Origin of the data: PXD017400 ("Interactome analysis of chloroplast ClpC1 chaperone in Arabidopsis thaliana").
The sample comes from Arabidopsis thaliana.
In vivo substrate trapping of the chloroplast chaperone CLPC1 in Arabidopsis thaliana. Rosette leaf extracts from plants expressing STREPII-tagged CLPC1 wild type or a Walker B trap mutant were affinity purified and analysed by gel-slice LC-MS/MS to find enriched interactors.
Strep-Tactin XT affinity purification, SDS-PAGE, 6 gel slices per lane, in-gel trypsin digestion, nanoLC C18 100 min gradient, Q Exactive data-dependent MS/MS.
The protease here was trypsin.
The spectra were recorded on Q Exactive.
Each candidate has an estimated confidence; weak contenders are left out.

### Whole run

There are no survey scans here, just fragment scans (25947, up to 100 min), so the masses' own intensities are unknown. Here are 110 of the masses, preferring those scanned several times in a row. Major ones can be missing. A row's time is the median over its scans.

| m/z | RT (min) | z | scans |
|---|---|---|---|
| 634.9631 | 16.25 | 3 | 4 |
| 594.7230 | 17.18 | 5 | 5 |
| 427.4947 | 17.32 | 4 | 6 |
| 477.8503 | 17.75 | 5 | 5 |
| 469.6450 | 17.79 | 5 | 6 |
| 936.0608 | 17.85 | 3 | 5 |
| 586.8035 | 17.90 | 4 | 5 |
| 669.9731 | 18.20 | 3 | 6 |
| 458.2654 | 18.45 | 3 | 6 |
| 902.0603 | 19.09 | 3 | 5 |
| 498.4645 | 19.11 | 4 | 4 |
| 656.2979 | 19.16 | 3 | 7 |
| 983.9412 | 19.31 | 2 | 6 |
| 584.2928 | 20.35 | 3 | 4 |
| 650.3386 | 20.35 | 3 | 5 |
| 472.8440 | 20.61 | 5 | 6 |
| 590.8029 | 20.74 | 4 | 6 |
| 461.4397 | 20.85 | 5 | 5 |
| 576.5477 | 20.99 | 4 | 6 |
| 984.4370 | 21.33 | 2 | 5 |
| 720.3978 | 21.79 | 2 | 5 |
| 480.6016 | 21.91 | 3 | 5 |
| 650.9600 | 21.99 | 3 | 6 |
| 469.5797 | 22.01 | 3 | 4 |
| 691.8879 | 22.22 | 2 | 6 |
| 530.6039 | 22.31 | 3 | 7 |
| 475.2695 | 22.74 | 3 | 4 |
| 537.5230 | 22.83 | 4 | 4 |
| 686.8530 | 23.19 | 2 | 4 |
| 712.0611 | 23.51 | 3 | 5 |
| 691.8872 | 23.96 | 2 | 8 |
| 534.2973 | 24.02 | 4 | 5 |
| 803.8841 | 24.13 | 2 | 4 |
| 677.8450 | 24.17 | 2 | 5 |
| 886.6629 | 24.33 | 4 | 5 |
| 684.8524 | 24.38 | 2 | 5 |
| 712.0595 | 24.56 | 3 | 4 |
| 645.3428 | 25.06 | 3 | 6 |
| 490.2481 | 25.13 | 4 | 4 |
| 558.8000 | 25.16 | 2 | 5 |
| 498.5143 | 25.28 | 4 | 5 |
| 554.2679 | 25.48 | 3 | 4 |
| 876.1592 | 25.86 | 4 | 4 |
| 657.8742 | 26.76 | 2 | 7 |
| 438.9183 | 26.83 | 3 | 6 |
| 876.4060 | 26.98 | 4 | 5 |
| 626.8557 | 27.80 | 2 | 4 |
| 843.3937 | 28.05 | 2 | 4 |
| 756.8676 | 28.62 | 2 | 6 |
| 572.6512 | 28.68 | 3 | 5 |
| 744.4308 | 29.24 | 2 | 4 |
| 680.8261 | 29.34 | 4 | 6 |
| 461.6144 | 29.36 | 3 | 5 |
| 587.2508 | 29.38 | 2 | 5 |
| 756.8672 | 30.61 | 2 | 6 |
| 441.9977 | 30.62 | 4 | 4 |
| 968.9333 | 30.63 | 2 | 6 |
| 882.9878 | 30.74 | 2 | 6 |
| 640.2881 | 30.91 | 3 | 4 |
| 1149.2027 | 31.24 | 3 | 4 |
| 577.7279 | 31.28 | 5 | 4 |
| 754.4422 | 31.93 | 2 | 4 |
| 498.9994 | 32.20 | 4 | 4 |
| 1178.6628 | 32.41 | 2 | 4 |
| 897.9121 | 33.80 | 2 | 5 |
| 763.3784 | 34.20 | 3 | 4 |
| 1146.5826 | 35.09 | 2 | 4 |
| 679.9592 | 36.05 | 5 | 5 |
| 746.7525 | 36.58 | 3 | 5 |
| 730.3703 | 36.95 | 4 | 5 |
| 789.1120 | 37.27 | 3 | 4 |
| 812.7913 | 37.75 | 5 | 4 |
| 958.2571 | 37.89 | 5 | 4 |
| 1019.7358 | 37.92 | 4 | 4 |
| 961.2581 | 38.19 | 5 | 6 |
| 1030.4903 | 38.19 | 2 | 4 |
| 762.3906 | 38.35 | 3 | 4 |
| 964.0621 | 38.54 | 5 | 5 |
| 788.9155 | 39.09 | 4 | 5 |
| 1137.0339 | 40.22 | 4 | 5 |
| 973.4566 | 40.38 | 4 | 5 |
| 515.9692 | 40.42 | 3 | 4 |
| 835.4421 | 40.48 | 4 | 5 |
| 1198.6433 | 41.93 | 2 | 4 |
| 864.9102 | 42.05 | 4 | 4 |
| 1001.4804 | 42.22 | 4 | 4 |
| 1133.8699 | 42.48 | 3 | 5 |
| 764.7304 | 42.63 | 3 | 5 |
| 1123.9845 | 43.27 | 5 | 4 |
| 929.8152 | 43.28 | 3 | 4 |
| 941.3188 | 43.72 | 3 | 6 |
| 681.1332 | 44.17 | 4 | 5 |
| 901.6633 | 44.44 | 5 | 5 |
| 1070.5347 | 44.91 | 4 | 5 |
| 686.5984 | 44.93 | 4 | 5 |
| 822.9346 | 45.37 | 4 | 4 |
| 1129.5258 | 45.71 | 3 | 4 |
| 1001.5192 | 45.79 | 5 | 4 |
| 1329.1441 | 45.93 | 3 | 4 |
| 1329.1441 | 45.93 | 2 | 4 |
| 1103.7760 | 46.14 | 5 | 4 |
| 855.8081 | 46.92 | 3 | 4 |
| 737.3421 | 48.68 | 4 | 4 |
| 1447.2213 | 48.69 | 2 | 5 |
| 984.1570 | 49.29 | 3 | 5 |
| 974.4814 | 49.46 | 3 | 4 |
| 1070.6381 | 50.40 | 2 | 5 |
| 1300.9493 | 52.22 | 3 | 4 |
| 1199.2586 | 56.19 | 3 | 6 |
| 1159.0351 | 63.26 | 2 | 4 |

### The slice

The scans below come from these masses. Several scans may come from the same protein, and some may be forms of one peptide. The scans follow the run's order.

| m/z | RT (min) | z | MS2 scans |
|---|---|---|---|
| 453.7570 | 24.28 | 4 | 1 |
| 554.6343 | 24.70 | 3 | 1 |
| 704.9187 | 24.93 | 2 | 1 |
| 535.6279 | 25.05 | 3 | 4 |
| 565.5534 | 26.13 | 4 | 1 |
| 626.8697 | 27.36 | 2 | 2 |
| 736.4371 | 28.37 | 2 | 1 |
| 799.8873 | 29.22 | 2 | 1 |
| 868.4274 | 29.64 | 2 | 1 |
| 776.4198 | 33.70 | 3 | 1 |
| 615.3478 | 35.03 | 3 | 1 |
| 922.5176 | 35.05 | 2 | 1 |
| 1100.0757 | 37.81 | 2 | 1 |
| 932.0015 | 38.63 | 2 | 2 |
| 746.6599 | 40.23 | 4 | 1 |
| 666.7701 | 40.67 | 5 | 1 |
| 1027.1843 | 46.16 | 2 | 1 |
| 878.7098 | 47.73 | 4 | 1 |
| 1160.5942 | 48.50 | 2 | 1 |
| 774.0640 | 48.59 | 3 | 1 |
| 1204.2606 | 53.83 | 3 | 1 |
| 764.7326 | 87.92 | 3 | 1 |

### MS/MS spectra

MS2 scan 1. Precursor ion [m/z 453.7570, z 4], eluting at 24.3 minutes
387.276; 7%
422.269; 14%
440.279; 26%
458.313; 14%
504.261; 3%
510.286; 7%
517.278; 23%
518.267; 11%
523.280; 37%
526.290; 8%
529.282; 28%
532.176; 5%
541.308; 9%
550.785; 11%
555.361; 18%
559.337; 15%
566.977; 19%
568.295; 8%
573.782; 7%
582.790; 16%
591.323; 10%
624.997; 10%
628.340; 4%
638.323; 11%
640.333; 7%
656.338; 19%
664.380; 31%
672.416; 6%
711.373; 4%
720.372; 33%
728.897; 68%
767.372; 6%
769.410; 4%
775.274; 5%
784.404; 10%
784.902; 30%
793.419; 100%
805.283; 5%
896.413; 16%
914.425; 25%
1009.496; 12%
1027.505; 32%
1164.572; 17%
Sequence: IIEEIRQEELHFKK
ID confidence: secure, 99%
Peak labels: 422.269 y3; 529.282 y12^3+; 559.337 y4; 566.977 y13^3+; 664.380 y10^2+; 672.416 y5; 728.897 y11^2+; 769.410 b12^2+; 784.404 y12-H2O^2+; 784.902 y12-NH3^2+; 793.419 y12^2+

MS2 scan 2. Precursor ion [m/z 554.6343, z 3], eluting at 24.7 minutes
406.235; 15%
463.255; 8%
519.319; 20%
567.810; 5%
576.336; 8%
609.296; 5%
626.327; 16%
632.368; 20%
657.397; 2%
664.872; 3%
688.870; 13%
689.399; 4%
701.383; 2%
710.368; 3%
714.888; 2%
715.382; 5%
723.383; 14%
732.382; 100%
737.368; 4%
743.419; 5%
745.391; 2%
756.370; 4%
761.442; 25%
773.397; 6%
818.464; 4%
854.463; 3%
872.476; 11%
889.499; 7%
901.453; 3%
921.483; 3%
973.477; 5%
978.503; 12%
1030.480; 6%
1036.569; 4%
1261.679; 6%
Sequence: [Carbamidomethyl]-TNKPQFQEIIASTK
ID confidence: uncertain, 40%
Alternative assignments: TNK[Carbamidomethyl]PQFQEIIASTK [outside chance, 35%]; another sequence or form [outside chance, 25%]
Localization is not certain.
Peak labels, assuming the first: 406.235 y4; 519.319 y5; 609.296 b5-NH3; 626.327 b5; 756.370 b6-NH3; 761.442 y7; 773.397 b6; 872.476 y8-NH3; 889.499 y8; 901.453 b7; 1036.569 y9; 1261.679 y11

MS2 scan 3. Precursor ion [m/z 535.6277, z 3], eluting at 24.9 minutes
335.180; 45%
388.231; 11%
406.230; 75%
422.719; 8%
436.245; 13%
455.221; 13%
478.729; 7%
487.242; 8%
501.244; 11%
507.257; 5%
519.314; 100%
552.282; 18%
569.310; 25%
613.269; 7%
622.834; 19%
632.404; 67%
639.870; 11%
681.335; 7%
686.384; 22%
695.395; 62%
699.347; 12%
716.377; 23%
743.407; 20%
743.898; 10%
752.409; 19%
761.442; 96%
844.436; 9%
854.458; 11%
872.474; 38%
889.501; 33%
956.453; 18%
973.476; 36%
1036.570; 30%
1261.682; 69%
Sequence: TNKPQFQEIIASTK
ID confidence: secure, 99%
Peak labels: 406.230 y4; 422.719 b7^2+; 436.245 y8-H2O^2+; 478.729 b8-NH3^2+; 487.242 b8^2+; 501.244 internal PQFQ; 519.314 y5; 552.282 b5-NH3; 569.310 b5; 622.834 y11-NH3^2+; 632.404 y6; 686.384 y12-H2O^2+; 695.395 y12^2+; 699.347 b6-NH3; 716.377 b6; 743.407 y13-H2O^2+; 743.898 y13-NH3^2+; 752.409 y13^2+; 761.442 y7; 844.436 b7; 872.474 y8-NH3; 889.501 y8; 956.453 b8-NH3; 973.476 b8; 1036.570 y9; 1261.682 y11

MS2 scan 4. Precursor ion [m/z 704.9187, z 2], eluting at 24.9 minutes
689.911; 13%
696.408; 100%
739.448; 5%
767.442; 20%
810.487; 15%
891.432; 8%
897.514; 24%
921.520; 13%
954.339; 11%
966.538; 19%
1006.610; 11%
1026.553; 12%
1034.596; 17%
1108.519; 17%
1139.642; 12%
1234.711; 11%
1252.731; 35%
Sequence: RLIESPAPGIISR
ID confidence: secure, 99%
Peak labels: 696.408 b6; 739.448 a7; 767.442 b7; 810.487 y8; 897.514 y9; 921.520 b9; 1006.610 a10; 1026.553 y10; 1034.596 b10; 1139.642 y11; 1234.711 b12; 1252.731 y12

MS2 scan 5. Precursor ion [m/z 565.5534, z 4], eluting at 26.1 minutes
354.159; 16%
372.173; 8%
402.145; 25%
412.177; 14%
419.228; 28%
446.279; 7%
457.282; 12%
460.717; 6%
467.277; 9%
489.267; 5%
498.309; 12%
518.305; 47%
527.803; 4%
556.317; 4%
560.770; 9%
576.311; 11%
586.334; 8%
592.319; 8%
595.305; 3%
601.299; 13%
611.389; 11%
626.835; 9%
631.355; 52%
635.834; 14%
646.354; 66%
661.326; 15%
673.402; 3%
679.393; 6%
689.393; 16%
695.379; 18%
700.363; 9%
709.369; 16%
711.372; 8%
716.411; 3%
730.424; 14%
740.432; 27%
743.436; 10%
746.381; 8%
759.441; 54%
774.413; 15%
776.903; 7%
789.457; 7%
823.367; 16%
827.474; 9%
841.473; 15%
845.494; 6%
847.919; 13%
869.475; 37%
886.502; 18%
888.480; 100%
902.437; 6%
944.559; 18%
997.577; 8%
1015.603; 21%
Sequence: LRVELEEKGESFYNPHIAK
ID confidence: secure, 99%
Peak labels: 498.309 b4; 527.803 b9^2+; 592.319 b10^2+; 611.389 b5; 626.835 b11-H2O^2+; 635.834 b11^2+; 679.393 y6; 700.363 b12-H2O^2+; 709.369 b12^2+; 740.432 b6; 847.919 b14^2+; 869.475 b7; 997.577 b8

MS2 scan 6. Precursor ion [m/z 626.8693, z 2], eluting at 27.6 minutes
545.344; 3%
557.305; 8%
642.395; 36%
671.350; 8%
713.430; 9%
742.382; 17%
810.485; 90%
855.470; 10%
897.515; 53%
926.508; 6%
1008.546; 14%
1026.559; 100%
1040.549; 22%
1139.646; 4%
Against scan 4, this peptide measures about 156.10 Da lighter. Recurring here: scan 4's y8, y9, y10 and y11.
Sequence: LIESPAPGIISR
ID confidence: secure, 99%
Peak labels: 545.344 y5; 642.395 y6; 713.430 y7; 810.485 y8; 897.515 y9; 1008.546 y10-H2O; 1026.559 y10; 1139.646 y11
Probable second peptide in the scan: VINALANPIDGR, 2+, precursor 626.85. Ions: 557.305 y5; 671.350 y6; 742.382 y7; 855.470 y8; 926.508 y9; 1040.549 y10

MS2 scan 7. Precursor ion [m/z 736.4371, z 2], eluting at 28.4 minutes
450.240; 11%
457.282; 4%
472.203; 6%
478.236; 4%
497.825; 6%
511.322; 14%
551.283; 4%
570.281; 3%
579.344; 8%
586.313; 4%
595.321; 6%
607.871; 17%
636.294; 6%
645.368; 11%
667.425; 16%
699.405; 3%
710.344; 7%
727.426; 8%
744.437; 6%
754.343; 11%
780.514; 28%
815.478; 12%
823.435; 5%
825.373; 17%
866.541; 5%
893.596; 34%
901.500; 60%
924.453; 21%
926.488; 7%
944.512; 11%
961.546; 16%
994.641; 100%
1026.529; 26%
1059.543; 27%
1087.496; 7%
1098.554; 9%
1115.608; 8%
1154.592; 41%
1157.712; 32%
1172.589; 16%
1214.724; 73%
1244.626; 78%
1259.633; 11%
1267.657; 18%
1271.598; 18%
Sequence: SGLGYTIIRPGPLK
ID confidence: secure, 99%
Peak labels: 478.236 b5; 497.825 y9^2+; 511.322 y5; 607.871 y11^2+; 667.425 y6; 727.426 p-H2O^2+; 780.514 y7; 893.596 y8; 944.512 b9-NH3; 961.546 b9; 994.641 y9; 1115.608 b11; 1157.712 y10; 1214.724 y11

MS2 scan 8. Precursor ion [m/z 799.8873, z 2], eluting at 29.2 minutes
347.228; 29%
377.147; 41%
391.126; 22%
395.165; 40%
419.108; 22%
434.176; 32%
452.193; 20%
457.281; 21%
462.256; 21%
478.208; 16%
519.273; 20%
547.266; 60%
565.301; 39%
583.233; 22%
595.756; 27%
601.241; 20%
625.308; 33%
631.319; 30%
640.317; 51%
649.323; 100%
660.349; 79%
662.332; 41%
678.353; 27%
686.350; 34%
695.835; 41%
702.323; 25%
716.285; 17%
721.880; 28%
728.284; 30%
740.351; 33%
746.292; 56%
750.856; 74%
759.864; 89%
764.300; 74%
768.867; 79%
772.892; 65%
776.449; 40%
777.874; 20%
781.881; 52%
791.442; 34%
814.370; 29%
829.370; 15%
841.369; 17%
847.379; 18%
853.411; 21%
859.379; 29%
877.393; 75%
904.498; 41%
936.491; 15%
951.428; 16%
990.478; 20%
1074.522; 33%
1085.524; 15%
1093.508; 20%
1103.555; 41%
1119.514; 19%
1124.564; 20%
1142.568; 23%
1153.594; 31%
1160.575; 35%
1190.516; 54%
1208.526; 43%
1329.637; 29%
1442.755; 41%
Sequence: EQHTLIIYDDLSK + an aluminium ion in place of three protons (+23.958 Da) (site open)
ID confidence: probable, 90%
Peak labels: 347.228 y3; 395.165 b3; 462.256 y4; 478.208 b4-H2O; 583.233 y5-H2O; 601.241 y5; 662.332 y11-H2O^2+; 746.292 y6-H2O; 764.300 y6; 859.379 y7-H2O; 877.393 y7; 990.478 y8; 1085.524 y9-H2O; 1103.555 y9; 1119.514 b9-H2O

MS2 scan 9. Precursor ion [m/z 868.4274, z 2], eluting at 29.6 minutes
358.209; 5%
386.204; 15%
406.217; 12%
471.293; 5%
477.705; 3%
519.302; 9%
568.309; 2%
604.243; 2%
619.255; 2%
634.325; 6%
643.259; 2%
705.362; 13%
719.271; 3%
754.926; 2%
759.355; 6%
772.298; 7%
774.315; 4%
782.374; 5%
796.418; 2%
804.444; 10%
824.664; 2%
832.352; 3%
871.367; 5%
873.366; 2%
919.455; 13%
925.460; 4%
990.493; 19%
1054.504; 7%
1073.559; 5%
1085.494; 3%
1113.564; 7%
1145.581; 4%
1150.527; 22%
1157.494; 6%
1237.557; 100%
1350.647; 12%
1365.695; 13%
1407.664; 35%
Sequence: ISQGISC[Carbamidomethyl]ADVADIC[Carbamidomethyl]VK
ID confidence: secure, 99%
Peak labels: 358.209 a4; 386.204 b4; 406.217 y3; 519.302 y4; 568.309 b6-H2O; 634.325 y5; 705.362 y6; 759.355 y14-H2O^2+; 919.455 y8; 990.493 y9; 1085.494 b11-NH3; 1150.527 y10; 1237.557 y11; 1350.647 y12; 1407.664 y13

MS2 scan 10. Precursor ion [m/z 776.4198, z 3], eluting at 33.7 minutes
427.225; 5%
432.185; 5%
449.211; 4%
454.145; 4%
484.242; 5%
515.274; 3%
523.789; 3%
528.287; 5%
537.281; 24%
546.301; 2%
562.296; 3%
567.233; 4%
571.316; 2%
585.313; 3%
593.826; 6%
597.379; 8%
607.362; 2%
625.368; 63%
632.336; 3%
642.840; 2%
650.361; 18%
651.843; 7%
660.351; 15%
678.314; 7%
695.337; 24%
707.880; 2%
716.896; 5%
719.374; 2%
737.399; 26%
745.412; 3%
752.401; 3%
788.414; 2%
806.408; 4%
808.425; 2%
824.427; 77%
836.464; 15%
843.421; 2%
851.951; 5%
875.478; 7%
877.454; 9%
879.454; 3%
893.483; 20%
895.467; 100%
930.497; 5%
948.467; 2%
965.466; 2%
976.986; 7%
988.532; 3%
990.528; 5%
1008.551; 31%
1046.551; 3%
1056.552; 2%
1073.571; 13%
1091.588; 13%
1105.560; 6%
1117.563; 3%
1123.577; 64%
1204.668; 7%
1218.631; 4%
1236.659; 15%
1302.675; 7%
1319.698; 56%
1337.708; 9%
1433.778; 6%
Sequence: KGVSGPVPNGPTLDIASSLYQAR
ID confidence: secure, 99%
Peak labels: 537.281 y4; 546.301 b12^2+; 562.296 y10^2+; 593.826 b13-H2O^2+; 607.362 b7-H2O; 625.368 b7; 650.361 y5; 651.843 b14-NH3^2+; 660.351 b14^2+; 707.880 b15-H2O^2+; 716.896 b15^2+; 737.399 y6; 806.408 y7-H2O; 824.427 y7; 836.464 b9; 843.421 y16-NH3^2+; 851.951 y16^2+; 875.478 b10-H2O; 877.454 y8-H2O; 893.483 b10; 895.467 y8; 990.528 b11; 1008.551 y9; 1073.571 b12-H2O; 1091.588 b12; 1105.560 y10-H2O; 1123.577 y10; 1204.668 b13; 1236.659 y11; 1302.675 b14-NH3; 1319.698 b14; 1337.708 y12

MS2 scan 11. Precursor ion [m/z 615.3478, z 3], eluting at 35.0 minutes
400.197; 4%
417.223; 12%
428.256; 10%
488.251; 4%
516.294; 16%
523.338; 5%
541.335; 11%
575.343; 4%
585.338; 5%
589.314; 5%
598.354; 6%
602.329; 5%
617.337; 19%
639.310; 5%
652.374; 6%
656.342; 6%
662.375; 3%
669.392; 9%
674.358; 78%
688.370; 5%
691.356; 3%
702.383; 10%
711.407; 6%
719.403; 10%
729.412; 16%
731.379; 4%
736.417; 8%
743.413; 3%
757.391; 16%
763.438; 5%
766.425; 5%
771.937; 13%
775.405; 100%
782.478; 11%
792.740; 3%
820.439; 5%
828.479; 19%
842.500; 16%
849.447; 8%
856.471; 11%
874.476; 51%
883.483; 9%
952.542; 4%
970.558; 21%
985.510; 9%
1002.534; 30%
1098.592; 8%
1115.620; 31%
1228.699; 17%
Sequence: STLADKLLQVTGTVQNR
ID confidence: secure, 99%
Peak labels: 400.197 y3-NH3; 417.223 y3; 516.294 y4; 617.337 y5; 656.342 y6-H2O; 674.358 y6; 711.407 b7-H2O; 729.412 b7; 736.417 y13^2+; 757.391 y7-H2O; 771.937 y14^2+; 775.405 y7; 828.479 y15^2+; 842.500 b8; 856.471 y8-H2O; 874.476 y8; 952.542 b9-H2O; 970.558 b9; 985.510 y9-NH3; 1002.534 y9; 1098.592 y10-NH3; 1115.620 y10; 1228.699 y11

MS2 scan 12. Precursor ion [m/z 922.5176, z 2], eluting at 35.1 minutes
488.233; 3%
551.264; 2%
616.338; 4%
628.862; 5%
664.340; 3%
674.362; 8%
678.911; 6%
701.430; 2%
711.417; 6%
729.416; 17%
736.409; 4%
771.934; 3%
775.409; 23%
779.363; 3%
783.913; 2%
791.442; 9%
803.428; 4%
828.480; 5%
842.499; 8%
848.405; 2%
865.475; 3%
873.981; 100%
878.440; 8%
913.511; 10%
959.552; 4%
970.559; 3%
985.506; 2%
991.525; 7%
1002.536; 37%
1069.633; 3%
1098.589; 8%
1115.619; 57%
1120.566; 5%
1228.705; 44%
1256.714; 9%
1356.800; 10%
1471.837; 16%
The same neutral mass as scan 11, in a different charge state and at about the same time. Recurring here: that scan's y6, y7, y9, y10, y11, y13^2+, y14^2+ and y15^2+.
Sequence: STLADKLLQVTGTVQNR
ID confidence: secure, 99%
Peak labels: 488.233 b5; 616.338 b6; 674.362 y6; 678.911 y12^2+; 729.416 b7; 736.409 y13^2+; 771.934 y14^2+; 775.409 y7; 828.480 y15^2+; 842.499 b8; 913.511 p-H2O^2+; 970.559 b9; 985.506 y9-NH3; 1002.536 y9; 1069.633 b10; 1098.589 y10-NH3; 1115.619 y10; 1228.705 y11; 1356.800 y12; 1471.837 y13

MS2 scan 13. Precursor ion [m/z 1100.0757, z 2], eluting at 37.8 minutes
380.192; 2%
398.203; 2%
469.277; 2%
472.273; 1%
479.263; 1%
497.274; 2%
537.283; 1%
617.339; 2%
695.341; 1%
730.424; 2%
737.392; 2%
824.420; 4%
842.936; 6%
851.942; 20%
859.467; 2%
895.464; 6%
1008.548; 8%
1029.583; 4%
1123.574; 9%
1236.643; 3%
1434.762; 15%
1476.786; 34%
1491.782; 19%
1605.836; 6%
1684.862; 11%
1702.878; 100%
Compared with scan 10, this peptide measures about 128.10 Da lighter. Shared peaks include that scan's y4, y6, y7, y8, y9, y10 and y16^2+. Moved by the same mass: that scan's b7 to 497.274 (b6 here).
Sequence: GVSGPVPNGPTLDIASSLYQAR
ID confidence: secure, 99%
Peak labels: 380.192 b5-H2O; 398.203 b5; 469.277 a6; 479.263 b6-H2O; 497.274 b6; 537.283 y4; 737.392 y6; 824.420 y7; 842.936 y16-H2O^2+; 851.942 y16^2+; 895.464 y8; 1008.548 y9; 1123.574 y10; 1434.762 y13; 1491.782 y14; 1605.836 y15; 1684.862 y16-H2O; 1702.878 y16

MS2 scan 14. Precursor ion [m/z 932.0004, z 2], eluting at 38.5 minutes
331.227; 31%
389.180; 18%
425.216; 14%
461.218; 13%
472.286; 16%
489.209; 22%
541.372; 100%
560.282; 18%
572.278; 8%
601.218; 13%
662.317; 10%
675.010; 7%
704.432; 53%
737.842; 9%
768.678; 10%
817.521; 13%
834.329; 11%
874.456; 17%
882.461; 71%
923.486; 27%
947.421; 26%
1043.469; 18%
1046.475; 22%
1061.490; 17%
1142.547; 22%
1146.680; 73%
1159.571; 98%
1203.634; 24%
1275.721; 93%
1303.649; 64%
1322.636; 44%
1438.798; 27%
Sequence: VPNNYETDLIYPIIAK
ID confidence: probable, 90%
Peak labels: 425.216 b4; 489.209 internal PNNY; 541.372 y5; 704.432 y6; 817.521 y7; 882.461 y15^2+; 923.486 p-NH3^2+; 1046.475 b9; 1142.547 b10-NH3; 1146.680 y10; 1159.571 b10; 1275.721 y11; 1322.636 b11; 1438.798 y12

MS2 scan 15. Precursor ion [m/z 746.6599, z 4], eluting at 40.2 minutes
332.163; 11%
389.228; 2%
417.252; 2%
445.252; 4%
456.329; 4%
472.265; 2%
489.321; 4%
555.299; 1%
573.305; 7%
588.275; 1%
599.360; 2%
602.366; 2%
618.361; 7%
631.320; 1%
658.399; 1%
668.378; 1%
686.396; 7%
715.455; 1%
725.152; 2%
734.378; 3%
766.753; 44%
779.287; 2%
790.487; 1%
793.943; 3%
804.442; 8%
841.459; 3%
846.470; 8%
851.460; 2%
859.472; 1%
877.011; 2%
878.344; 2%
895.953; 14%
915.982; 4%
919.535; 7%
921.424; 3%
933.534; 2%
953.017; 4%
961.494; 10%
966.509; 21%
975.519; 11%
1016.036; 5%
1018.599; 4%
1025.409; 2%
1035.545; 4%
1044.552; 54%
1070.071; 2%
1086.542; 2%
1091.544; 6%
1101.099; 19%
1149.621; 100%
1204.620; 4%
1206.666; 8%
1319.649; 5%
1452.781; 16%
Sequence: SPFIQIPLGVTEDRLIGSVDVEESVKR
ID confidence: secure, 99%
Peak labels: 332.163 b3; 417.252 a4; 445.252 b4; 489.321 y4; 555.299 b5-H2O; 573.305 b5; 599.360 internal PFIQI; 618.361 y5; 658.399 a6; 668.378 b6-H2O; 686.396 b6; 766.753 y21^3+; 793.943 y14^2+; 804.442 y22^3+; 846.470 y7; 851.460 y15^2+; 915.982 y16^2+; 961.494 y8; 966.509 y17^2+; 1016.036 y18^2+; 1035.545 y19-H2O^2+; 1044.552 y19^2+; 1101.099 y20^2+; 1149.621 y21^2+; 1204.620 y11

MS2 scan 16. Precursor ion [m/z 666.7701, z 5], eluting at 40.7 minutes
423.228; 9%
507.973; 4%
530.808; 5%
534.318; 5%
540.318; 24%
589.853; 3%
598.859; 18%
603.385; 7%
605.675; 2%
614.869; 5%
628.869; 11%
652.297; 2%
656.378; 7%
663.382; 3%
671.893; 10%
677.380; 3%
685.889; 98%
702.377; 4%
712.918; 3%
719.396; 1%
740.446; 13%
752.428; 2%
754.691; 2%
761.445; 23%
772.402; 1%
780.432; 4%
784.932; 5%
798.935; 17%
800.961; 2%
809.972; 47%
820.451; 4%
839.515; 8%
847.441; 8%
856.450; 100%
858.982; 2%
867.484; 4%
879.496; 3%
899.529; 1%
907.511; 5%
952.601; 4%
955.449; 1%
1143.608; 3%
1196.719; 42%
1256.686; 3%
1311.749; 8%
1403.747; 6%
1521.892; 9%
Sequence: VRVPFSAFRPVNPEDPPLDPFLVHTLTIR
ID confidence: probable, 90%
Peak labels: 423.228 internal DPPL; 507.973 y13^3+; 530.808 b9^2+; 540.318 y14^3+; 589.853 y10-H2O^2+; 598.859 y10^2+; 603.385 y5; 628.869 b11^2+; 652.297 internal PVNPED; 656.378 y11^2+; 677.380 b12-NH3^2+; 685.889 b12^2+; 712.918 y12^2+; 740.446 y6; 761.445 y13^2+; 798.935 b14^2+; 800.961 y14-H2O^2+; 809.972 y14^2+; 839.515 y7; 847.441 b15-H2O^2+; 856.450 b15^2+; 858.982 y15-NH3^2+; 867.484 y15^2+; 952.601 y8; 1196.719 y10; 1311.749 y11; 1521.892 y13

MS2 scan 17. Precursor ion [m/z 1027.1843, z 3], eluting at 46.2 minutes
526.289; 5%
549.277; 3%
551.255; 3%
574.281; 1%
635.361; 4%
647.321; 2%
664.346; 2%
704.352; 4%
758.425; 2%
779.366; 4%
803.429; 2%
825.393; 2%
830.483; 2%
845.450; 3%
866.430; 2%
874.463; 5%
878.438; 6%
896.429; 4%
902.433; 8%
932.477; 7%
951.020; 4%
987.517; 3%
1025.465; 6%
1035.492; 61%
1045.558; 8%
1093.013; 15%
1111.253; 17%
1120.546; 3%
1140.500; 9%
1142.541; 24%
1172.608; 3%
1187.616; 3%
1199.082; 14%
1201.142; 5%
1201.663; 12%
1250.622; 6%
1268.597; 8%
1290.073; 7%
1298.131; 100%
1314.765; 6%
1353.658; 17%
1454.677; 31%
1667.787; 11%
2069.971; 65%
Sequence: unknown

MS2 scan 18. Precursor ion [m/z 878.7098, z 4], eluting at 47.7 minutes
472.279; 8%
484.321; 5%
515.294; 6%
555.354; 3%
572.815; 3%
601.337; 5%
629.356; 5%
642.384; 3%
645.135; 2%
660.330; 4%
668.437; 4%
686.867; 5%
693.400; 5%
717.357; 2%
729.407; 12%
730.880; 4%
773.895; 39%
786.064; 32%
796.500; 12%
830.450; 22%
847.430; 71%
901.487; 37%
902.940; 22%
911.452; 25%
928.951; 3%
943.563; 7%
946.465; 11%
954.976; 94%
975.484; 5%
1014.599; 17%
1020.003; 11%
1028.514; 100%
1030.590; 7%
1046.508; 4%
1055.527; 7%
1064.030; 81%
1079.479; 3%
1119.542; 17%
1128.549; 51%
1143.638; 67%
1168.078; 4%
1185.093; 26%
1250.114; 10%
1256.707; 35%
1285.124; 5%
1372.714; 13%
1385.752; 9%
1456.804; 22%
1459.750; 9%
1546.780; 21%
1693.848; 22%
Sequence: LKLELAQFAELEAFSQFSSDLDKATQNQLAR
ID confidence: secure, 99%
Peak labels: 472.279 b8^2+; 484.321 b4; 515.294 y9^2+; 572.815 y10^2+; 601.337 y5; 629.356 y11^2+; 668.437 b6; 686.867 y12^2+; 693.400 b12^2+; 729.407 y6; 773.895 y14^2+; 796.500 b7; 830.450 y7; 847.430 y15^2+; 901.487 y8; 902.940 y16-NH3^2+; 911.452 y16^2+; 943.563 b8; 946.465 y17-NH3^2+; 954.976 y17^2+; 1014.599 b9; 1020.003 y18-NH3^2+; 1028.514 y18^2+; 1055.527 y19-NH3^2+; 1064.030 y19^2+; 1119.542 b20-NH3^2+; 1128.549 y20^2+; 1143.638 b10; 1185.093 y21^2+; 1256.707 b11; 1285.124 y23^2+; 1372.714 y12; 1385.752 b12; 1456.804 b13; 1459.750 y13; 1546.780 y14; 1693.848 y15

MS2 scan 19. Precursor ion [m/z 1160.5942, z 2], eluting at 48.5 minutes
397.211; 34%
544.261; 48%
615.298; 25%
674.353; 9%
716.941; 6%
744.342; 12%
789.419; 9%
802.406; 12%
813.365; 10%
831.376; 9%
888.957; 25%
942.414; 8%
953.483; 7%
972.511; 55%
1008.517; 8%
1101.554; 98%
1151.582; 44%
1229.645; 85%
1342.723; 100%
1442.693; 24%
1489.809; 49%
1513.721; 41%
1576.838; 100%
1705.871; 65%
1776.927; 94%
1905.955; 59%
Sequence: [Formyl]-TLTAEAESFLKEGIQEQLER
ID confidence: uncertain, 60%
Alternative assignments: T[Formyl]LTAEAESFLKEGIQEQLER [outside chance, 15%]; TLT[Formyl]AEAESFLKEGIQEQLER [outside chance, 15%]; another sequence or form [outside chance, 10%]
Localization is not certain.
Peak labels, assuming the first: 397.211 b4-H2O; 544.261 b5; 615.298 b6; 674.353 y5; 744.342 b7; 802.406 y6; 813.365 b8-H2O; 831.376 b8; 888.957 y15^2+; 953.483 y16^2+; 972.511 y8; 1101.554 y9; 1151.582 p-H2O^2+; 1229.645 y10; 1342.723 y11; 1489.809 y12; 1576.838 y13; 1705.871 y14; 1776.927 y15; 1905.955 y16

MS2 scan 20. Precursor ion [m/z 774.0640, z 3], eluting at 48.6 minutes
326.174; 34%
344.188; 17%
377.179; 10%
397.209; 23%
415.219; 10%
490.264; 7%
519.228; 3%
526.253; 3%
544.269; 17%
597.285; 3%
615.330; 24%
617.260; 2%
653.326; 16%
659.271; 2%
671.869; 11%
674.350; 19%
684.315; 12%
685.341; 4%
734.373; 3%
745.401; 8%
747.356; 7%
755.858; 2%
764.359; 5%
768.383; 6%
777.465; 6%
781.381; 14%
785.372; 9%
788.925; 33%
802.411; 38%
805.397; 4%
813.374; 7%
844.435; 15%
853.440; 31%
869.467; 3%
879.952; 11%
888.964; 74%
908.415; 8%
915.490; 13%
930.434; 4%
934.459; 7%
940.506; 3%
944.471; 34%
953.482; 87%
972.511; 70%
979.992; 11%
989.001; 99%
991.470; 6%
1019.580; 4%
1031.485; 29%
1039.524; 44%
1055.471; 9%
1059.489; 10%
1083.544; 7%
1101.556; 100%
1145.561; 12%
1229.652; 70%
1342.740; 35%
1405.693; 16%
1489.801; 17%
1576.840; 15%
Sequence: T[Formyl]LTAEAESFLKEGIQEQLER
ID confidence: uncertain, 60%
Alternative assignments: [Formyl]-TLTAEAESFLKEGIQEQLER [outside chance, 20%]; another sequence or form [outside chance, 20%]
Localization is not certain.
Peak labels, assuming the first: 326.174 b3-H2O; 344.188 b3; 397.209 b4-H2O; 415.219 b4; 526.253 b5-H2O; 544.269 b5; 597.285 b6-H2O; 615.330 y10^2+; 671.869 y11^2+; 674.350 y5; 745.401 y12^2+; 768.383 p-NH3^3+; 785.372 y6-NH3; 788.925 y13^2+; 802.411 y6; 813.374 b8-H2O; 844.435 y14-H2O^2+; 853.440 y14^2+; 879.952 y15-H2O^2+; 888.964 y15^2+; 915.490 y7; 944.471 y16-H2O^2+; 953.482 y16^2+; 972.511 y8; 979.992 y17-H2O^2+; 989.001 y17^2+; 1039.524 y18^2+; 1083.544 y9-H2O; 1101.556 y9; 1229.652 y10; 1342.740 y11; 1405.693 b13; 1489.801 y12; 1576.840 y13

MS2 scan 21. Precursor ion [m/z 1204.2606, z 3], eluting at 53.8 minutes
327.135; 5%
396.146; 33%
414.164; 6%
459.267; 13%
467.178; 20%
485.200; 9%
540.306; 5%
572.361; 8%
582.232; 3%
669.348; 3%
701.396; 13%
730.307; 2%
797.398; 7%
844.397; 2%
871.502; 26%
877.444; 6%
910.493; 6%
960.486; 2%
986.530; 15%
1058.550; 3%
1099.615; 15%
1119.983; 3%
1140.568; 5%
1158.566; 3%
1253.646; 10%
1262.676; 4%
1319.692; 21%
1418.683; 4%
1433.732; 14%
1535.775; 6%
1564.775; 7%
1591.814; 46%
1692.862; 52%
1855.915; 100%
Sequence: [Gln->pyro-Glu]-QSQSAPLTVEEQIM[Oxidation]TIYTGTNGYLDGLEIGQVR
ID confidence: probable, 90%
Peak labels: 327.135 b3; 414.164 b4; 459.267 y4; 485.200 b5; 540.306 internal PLTVE; 669.348 internal PLTVEE; 701.396 y6; 871.502 y8; 877.444 b9-H2O; 986.530 y9; 1099.615 y10; 1262.676 y11; 1319.692 y12; 1433.732 y13; 1591.814 y15; 1692.862 y16; 1855.915 y17

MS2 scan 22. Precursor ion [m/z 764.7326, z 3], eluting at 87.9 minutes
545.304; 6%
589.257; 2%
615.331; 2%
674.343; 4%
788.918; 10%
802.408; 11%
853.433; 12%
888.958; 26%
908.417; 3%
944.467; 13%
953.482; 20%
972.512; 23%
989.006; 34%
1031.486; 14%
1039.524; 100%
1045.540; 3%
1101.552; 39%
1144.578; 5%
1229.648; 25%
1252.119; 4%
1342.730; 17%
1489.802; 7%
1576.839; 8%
Sequence: TLTAEAESFLKEGIQEQLER
ID confidence: secure, 99%
Peak labels: 545.304 y4; 615.331 y10^2+; 674.343 y5; 788.918 y13^2+; 802.408 y6; 853.433 y14^2+; 888.958 y15^2+; 944.467 y16-H2O^2+; 953.482 y16^2+; 972.512 y8; 989.006 y17^2+; 1039.524 y18^2+; 1101.552 y9; 1229.648 y10; 1342.730 y11; 1489.802 y12; 1576.839 y13

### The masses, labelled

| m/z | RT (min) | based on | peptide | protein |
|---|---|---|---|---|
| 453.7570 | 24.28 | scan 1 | IIEEIRQEELHFKK | EMB86 |
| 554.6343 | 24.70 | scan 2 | [Carbamidomethyl]-TNKPQFQEIIASTK (only a guess) | atpA, if the peptide is right |
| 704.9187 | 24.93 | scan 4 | RLIESPAPGIISR | atpA |
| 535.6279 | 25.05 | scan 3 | TNKPQFQEIIASTK | atpA |
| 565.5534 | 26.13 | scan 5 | LRVELEEKGESFYNPHIAK | EMB1027 |
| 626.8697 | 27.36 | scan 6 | LIESPAPGIISR | atpA |
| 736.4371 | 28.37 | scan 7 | SGLGYTIIRPGPLK | HCF173 |
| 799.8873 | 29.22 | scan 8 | EQHTLIIYDDLSK with an aluminium ion in place of three protons (+23.958 Da); the site is not settled | atpA |
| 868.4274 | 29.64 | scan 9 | ISQGISC[Carbamidomethyl]ADVADIC[Carbamidomethyl]VK | HCF173 |
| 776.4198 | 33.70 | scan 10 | KGVSGPVPNGPTLDIASSLYQAR | SKS4 |
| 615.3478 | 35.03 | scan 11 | STLADKLLQVTGTVQNR | At5g08650 |
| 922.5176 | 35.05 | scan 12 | STLADKLLQVTGTVQNR | At5g08650 |
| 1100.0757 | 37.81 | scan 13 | GVSGPVPNGPTLDIASSLYQAR | SKS4 |
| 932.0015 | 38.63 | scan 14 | VPNNYETDLIYPIIAK | EMB86 |
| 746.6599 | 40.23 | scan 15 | SPFIQIPLGVTEDRLIGSVDVEESVKR | CHLD |
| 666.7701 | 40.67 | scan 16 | VRVPFSAFRPVNPEDPPLDPFLVHTLTIR | HCF173 |
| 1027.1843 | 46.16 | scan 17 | unlabelled | - |
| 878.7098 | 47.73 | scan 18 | LKLELAQFAELEAFSQFSSDLDKATQNQLAR | atpA |
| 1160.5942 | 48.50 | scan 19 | [Formyl]-TLTAEAESFLKEGIQEQLER (site uncertain) | atpA |
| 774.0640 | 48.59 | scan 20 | T[Formyl]LTAEAESFLKEGIQEQLER (site uncertain) | atpA |
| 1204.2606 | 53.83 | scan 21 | [Gln->pyro-Glu]-QSQSAPLTVEEQIM[Oxidation]TIYTGTNGYLDGLEIGQVR | atpA |
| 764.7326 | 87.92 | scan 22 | TLTAEAESFLKEGIQEQLER | atpA |

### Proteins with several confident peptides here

- Scans 1 and 14: 2 peptides of Alanine--tRNA ligase, chloroplastic/mitochondrial (EMB86, Q9FFC7). These scans cover residues 311-326 and 429-442 of its 978 residues.
- Scans 3, 4, 6, 8, 18, 19, 20, 21 and 22: 7 peptides of ATP synthase subunit alpha, chloroplastic (atpA, P56757). These scans cover residues 128-140, 254-266, 383-413, 423-455 and 467-500 of its 507 residues. Scan 2 may belong here too.
- Scans 7, 9 and 16: 3 peptides of Protein HIGH CHLOROPHYLL FLUORESCENCE PHENOTYPE 173, chloroplastic (HCF173, Q8W4D6). These scans cover residues 401-429, 501-514 and 531-546 of its 598 residues.
- Scans 10 and 13: 2 peptides of At4g22010 (SKS4, O65449). These scans cover residues 297-319 of its 541 residues.